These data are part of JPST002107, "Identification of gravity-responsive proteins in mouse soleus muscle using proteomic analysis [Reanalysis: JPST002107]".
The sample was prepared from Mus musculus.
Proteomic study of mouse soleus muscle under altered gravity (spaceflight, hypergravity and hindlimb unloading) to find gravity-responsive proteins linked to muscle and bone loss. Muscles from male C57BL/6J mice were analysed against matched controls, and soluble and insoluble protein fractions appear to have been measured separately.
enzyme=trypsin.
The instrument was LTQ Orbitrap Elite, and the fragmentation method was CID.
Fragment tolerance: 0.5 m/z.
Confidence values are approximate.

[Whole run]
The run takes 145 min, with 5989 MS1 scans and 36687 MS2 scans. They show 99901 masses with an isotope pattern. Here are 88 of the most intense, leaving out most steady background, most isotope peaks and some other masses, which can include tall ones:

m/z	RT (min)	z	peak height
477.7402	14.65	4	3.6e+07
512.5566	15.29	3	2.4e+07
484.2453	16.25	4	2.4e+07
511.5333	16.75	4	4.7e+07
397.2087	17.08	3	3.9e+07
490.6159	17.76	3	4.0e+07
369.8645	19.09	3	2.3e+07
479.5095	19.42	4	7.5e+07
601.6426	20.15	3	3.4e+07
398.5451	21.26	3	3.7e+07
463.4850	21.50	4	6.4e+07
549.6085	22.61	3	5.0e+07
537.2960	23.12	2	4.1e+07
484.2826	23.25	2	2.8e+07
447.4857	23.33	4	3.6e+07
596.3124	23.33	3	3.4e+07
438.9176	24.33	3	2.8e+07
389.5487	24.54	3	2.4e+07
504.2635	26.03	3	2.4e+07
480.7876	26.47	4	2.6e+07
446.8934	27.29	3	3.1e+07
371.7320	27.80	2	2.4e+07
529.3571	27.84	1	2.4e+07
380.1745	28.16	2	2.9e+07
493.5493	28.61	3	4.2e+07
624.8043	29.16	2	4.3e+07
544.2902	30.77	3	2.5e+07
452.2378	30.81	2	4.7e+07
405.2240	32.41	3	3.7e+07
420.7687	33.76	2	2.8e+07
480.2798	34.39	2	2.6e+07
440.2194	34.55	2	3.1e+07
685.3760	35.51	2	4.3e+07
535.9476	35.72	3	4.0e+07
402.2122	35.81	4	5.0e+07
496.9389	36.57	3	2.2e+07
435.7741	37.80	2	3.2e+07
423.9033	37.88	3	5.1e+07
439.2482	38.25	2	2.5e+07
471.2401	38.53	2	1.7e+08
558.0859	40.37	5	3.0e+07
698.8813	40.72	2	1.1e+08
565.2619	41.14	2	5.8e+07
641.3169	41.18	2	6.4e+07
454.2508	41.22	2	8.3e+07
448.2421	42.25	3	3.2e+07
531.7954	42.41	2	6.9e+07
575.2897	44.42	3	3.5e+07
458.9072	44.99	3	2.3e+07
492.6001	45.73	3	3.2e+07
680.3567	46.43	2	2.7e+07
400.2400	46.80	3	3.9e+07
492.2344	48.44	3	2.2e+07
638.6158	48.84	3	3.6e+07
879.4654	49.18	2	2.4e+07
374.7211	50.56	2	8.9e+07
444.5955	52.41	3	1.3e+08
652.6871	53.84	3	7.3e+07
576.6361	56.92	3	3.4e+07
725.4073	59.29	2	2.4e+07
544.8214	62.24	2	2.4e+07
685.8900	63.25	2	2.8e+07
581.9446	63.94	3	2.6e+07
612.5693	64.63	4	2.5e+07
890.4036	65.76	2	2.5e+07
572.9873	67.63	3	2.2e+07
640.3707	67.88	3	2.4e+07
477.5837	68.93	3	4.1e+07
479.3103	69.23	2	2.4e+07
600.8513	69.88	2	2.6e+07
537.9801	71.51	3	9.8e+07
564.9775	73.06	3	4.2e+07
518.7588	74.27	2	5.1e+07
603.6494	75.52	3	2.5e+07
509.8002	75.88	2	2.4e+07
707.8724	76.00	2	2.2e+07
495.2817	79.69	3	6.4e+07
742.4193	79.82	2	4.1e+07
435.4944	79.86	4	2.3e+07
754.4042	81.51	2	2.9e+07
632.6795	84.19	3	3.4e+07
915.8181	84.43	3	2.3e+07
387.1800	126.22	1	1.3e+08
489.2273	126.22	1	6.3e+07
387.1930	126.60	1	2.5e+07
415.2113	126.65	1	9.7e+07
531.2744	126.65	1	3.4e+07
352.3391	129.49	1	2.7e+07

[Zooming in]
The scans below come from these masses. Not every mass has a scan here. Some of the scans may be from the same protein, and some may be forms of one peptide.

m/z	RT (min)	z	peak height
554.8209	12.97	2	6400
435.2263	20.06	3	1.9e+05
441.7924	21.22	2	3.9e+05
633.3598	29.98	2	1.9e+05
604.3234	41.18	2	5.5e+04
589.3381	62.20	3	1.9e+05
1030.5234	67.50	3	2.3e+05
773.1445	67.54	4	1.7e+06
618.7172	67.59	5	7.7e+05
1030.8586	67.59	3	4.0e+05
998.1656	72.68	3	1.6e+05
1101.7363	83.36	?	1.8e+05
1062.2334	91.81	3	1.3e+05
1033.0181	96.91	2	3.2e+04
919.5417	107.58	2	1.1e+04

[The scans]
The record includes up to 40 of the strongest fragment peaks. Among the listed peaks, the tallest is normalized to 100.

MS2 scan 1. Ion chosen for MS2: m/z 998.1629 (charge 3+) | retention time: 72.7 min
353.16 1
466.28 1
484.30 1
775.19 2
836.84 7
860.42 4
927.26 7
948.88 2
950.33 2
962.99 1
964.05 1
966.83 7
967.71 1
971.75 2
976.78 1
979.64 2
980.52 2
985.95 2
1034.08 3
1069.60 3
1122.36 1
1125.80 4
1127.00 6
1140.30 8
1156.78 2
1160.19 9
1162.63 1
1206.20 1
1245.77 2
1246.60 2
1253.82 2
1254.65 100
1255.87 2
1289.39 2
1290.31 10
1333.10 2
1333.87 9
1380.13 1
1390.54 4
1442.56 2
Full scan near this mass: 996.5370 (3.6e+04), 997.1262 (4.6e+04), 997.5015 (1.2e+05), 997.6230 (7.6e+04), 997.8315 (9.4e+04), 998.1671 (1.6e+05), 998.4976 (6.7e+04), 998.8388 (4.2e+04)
Peptide matches: {"VIISAPSADAPMFVM(ox)GVNHEK(carb)YDNSLK": 0.15, "VIISAPSADAPM(ox)FVMGVNHEK(carb)YDNSLK": 0.15, "something else": 0.70}
The fragments leave the site open.
Fragment annotation (top candidate): [(1254.65, "y22(2+)"), (1290.31, "y23(2+) or y10"), (1333.87, "y24(2+)"), (1390.54, "y25(2+)")]

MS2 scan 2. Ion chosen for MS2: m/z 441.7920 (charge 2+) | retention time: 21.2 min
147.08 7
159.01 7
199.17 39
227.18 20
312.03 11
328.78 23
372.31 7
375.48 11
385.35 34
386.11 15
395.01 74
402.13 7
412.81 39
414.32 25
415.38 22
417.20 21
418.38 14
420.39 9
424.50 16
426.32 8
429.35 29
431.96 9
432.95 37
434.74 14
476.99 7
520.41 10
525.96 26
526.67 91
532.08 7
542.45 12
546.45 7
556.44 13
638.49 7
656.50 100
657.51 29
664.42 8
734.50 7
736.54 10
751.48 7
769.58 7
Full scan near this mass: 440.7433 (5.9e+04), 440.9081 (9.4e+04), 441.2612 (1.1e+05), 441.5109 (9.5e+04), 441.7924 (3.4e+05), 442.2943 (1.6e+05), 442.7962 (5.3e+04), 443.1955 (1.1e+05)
Peptide matches: {"LLNKPGLK": 0.90}
Fragment annotation: [(147.08, "y1"), (199.17, "a2"), (227.18, "b2"), (328.78, "y6(2+)"), (385.35, "y7(2+)"), (414.32, "y4"), (432.95, "precursor-H2O(2+)"), (542.45, "y5"), (638.49, "y6-H2O"), (656.50, "y6"), (657.51, "y6 iso1"), (736.54, "b7"), (751.48, "y7-H2O"), (769.58, "y7")]

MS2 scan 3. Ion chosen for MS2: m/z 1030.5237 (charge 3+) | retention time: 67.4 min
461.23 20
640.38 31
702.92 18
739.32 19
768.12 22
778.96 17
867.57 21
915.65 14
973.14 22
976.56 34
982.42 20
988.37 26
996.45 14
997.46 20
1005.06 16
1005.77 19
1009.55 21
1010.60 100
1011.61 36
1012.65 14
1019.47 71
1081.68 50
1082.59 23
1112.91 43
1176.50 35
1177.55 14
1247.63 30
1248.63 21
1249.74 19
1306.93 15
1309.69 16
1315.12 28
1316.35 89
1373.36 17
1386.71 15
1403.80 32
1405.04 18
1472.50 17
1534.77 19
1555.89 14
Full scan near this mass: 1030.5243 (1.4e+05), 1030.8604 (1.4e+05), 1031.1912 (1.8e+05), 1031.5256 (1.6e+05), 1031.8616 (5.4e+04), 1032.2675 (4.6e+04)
Peptide matches: {"RVIISAPSADAPMFVMGVNHEKYDNSLK": 0.90}
Fragment annotation: [(461.23, "y4"), (640.38, "b6"), (739.32, "y6"), (768.12, "y13(2+)"), (867.57, "y7"), (996.45, "y8"), (1005.06, "y17(2+)"), (1010.60, "b10"), (1011.61, "b10 iso1"), (1081.68, "b11"), (1082.59, "b11 iso1"), (1176.50, "b22(2+)"), (1247.63, "y10"), (1248.63, "y10 iso1"), (1309.69, "b13"), (1315.12, "b24(2+)"), (1386.71, "y12-NH3"), (1403.80, "y12"), (1472.50, "b27(2+)"), (1534.77, "y13"), (1555.89, "b15")]

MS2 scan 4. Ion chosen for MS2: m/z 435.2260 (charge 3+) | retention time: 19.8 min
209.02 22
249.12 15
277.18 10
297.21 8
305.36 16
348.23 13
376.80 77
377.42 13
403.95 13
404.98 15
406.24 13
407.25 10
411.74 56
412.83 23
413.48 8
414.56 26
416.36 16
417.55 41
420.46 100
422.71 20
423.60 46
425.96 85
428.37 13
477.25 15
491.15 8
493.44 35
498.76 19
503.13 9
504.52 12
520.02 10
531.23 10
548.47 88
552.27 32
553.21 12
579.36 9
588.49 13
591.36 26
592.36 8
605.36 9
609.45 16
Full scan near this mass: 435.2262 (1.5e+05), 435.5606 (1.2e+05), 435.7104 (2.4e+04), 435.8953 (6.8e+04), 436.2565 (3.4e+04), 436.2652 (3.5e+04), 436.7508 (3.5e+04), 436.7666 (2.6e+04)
Peptide matches: {"AHVDEFK(cam)SVSK": 0.30, "(cam)-AHVDEFKSVSK": 0.20, "AHVD(cam)EFKSVSK": 0.05, "AH(cam)VDEFKSVSK": 0.05, "something else": 0.40}
The fragments leave the site open.
Fragment annotation (top candidate): [(209.02, "b2"), (376.80, "y6(2+)"), (411.74, "y10(3+)"), (420.46, "y4"), (498.76, "y8(2+)"), (548.47, "y9(2+)"), (552.27, "b5"), (553.21, "b5 iso1"), (579.36, "b10(2+)"), (605.36, "y5")]

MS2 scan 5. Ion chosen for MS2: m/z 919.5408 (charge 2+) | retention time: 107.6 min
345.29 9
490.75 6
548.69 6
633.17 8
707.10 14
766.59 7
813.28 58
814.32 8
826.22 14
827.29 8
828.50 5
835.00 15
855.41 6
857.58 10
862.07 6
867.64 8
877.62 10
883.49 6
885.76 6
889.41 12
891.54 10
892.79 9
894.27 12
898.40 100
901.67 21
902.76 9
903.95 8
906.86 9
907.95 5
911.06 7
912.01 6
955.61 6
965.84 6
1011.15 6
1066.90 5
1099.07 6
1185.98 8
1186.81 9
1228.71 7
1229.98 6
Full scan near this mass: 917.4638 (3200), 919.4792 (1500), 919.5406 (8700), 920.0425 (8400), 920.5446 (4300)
Peptide matches: not identified

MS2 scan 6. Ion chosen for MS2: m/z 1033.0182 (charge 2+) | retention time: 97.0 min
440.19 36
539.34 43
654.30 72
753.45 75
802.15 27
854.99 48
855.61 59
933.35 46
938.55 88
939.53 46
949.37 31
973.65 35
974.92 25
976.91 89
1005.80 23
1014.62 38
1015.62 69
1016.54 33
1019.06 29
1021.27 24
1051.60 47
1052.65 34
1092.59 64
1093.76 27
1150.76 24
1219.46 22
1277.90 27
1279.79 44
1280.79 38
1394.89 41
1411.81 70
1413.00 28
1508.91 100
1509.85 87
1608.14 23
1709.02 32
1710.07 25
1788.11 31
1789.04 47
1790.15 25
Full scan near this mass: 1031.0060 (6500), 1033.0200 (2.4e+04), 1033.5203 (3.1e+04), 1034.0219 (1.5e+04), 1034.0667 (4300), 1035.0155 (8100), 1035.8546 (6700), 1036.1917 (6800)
Peptide matches: not identified

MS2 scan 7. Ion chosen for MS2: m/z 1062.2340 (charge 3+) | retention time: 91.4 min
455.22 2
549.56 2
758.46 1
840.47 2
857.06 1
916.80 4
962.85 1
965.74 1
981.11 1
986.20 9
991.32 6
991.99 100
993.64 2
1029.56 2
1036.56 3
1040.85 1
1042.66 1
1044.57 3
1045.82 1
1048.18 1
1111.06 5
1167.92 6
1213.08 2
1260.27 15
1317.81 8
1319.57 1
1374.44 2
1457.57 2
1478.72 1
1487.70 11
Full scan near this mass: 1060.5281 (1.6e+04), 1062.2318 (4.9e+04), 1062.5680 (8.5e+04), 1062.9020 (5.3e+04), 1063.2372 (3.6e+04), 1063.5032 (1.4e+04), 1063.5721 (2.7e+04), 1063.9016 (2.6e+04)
Peptide matches: {"VIPELNGKLTGMAFRVPTPN(deam)VSVVDLTC(cam)R": 0.15, "VIPELN(deam)GKLTGMAFRVPTPNVSVVDLTC(cam)R": 0.10, "something else": 0.75}
The fragments leave the site open.
Fragment annotation (top candidate): [(549.56, "y4"), (991.99, "y27(3+)"), (1111.06, "y20(2+)"), (1167.92, "y21(2+)"), (1260.27, "y23(2+)")]

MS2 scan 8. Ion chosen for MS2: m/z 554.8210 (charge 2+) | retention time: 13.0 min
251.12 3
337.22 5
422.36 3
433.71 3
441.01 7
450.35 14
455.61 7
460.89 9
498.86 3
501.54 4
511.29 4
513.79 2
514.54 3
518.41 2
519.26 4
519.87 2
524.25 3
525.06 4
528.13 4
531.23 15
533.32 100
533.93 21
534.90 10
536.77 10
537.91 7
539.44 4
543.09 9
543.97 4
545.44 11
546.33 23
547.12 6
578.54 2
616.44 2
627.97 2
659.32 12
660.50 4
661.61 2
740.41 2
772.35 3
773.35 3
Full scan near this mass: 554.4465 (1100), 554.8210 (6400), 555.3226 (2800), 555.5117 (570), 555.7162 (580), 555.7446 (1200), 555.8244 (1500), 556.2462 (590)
Peptide matches: {"AGAHLKGGAK(carb)R": 0.80, "something else": 0.20}
Fragment annotation: [(337.22, "b4"), (450.35, "b5"), (531.23, "y5"), (659.32, "y6"), (660.50, "y6 iso1"), (772.35, "y7")]

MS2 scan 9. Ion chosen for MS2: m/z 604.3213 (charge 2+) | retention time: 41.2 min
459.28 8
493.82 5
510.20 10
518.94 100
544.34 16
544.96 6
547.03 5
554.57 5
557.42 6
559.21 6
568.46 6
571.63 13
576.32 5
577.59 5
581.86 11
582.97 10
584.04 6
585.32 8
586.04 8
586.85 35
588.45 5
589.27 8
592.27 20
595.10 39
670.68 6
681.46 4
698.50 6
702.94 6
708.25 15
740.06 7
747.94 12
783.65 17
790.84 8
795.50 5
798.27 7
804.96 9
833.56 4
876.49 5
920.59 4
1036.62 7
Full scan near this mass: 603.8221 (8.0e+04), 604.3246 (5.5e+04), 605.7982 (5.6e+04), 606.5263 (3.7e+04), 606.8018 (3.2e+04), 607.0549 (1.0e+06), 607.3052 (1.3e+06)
Peptide matches: {"VVN(deam)VSSM(ox)VSLR": 0.75, "something else": 0.25}
Fragment annotation: [(595.10, "precursor-H2O(2+)"), (708.25, "y6"), (795.50, "y7"), (833.56, "b8"), (876.49, "y8-H2O"), (920.59, "b9")]

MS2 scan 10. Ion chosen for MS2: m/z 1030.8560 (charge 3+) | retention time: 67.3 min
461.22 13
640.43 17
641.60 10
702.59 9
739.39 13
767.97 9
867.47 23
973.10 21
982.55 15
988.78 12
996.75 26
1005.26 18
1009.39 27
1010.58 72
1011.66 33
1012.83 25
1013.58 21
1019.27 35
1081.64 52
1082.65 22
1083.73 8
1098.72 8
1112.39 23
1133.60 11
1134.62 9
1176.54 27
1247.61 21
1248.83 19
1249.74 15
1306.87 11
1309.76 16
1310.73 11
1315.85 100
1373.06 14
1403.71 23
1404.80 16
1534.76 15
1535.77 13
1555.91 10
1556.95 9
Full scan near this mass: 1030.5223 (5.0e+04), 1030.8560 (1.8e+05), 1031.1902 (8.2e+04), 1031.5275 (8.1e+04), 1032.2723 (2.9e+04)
Peptide matches: {"RVIISAPSADAPMFVMGVNHEKYDNSLK via the M+1 peak": 0.20, "RVIISAPSADAPMFVMGVN(deam)HEKYDNSLK": 0.15, "something else": 0.65}
Fragment annotation (top candidate): [(461.22, "y4"), (640.43, "b6"), (702.59, "y12(2+)"), (739.39, "y6"), (767.97, "y13(2+)"), (867.47, "y7"), (982.55, "a10"), (1005.26, "y17(2+)"), (1010.58, "b10"), (1011.66, "b10 iso1"), (1081.64, "b11"), (1082.65, "b11 iso1"), (1112.39, "b21(2+)"), (1133.60, "y9"), (1134.62, "y9 iso1"), (1247.61, "y10"), (1309.76, "b13"), (1310.73, "b13 iso1"), (1403.71, "y12"), (1404.80, "y12 iso1"), (1534.76, "y13"), (1535.77, "y13 iso1"), (1555.91, "b15"), (1556.95, "b15 iso1")]

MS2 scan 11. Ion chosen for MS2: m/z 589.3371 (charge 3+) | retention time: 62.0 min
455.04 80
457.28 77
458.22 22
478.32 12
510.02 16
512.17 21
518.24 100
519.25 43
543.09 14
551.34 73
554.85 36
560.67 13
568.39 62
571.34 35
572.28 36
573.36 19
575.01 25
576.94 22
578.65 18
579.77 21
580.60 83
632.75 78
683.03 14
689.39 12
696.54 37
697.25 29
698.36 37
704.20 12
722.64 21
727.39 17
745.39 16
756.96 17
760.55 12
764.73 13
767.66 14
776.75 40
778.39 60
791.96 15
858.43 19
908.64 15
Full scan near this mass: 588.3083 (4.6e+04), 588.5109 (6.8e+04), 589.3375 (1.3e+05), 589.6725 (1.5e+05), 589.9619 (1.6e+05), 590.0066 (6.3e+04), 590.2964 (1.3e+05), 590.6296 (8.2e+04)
Peptide matches: {"DVC(cam)KELLPLIKPQGR": 0.99}
Fragment annotation: [(455.04, "y8(2+)"), (457.28, "y4"), (458.22, "y4 iso1"), (478.32, "b8(2+)"), (518.24, "y13(3+)"), (551.34, "y14(3+)"), (632.75, "y11(2+)"), (696.54, "y12(2+)"), (698.36, "y6"), (704.20, "b12(2+)"), (727.39, "b6-H2O"), (745.39, "b6"), (776.75, "y13(2+)"), (858.43, "b7"), (908.64, "y8")]

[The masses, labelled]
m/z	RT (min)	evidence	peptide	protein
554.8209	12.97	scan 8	AGAHLKGGAK(carb)R (uncertain)	Gapdh, if the peptide is right
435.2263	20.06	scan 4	AHVDEFK(cam)SVSK (only a guess)	Ugp2, if the peptide is right
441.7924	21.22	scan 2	LLNKPGLK	Akr1b1 (or a close relative)
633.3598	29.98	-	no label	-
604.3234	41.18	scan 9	VVN(deam)VSSM(ox)VSLR (uncertain)	Cbr1, if the peptide is right
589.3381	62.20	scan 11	DVC(cam)KELLPLIKPQGR	Cbr1
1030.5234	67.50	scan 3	RVIISAPSADAPMFVMGVNHEKYDNSLK	Gapdh
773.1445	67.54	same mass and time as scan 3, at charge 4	RVIISAPSADAPMFVMGVNHEKYDNSLK	Gapdh
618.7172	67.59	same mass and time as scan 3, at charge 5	RVIISAPSADAPMFVMGVNHEKYDNSLK	Gapdh
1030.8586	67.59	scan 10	RVIISAPSADAPMFVMGVNHEKYDNSLK via the M+1 peak (only a guess)	Gapdh, if the peptide is right
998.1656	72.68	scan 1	VIISAPSADAPMFVM(ox)GVNHEK(carb)YDNSLK (only a guess)	Gapdh, if the peptide is right
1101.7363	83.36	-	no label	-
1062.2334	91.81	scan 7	VIPELNGKLTGMAFRVPTPN(deam)VSVVDLTC(cam)R (only a guess)	Gapdh, if the peptide is right
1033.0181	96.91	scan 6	no label	-
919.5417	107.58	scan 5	no label	-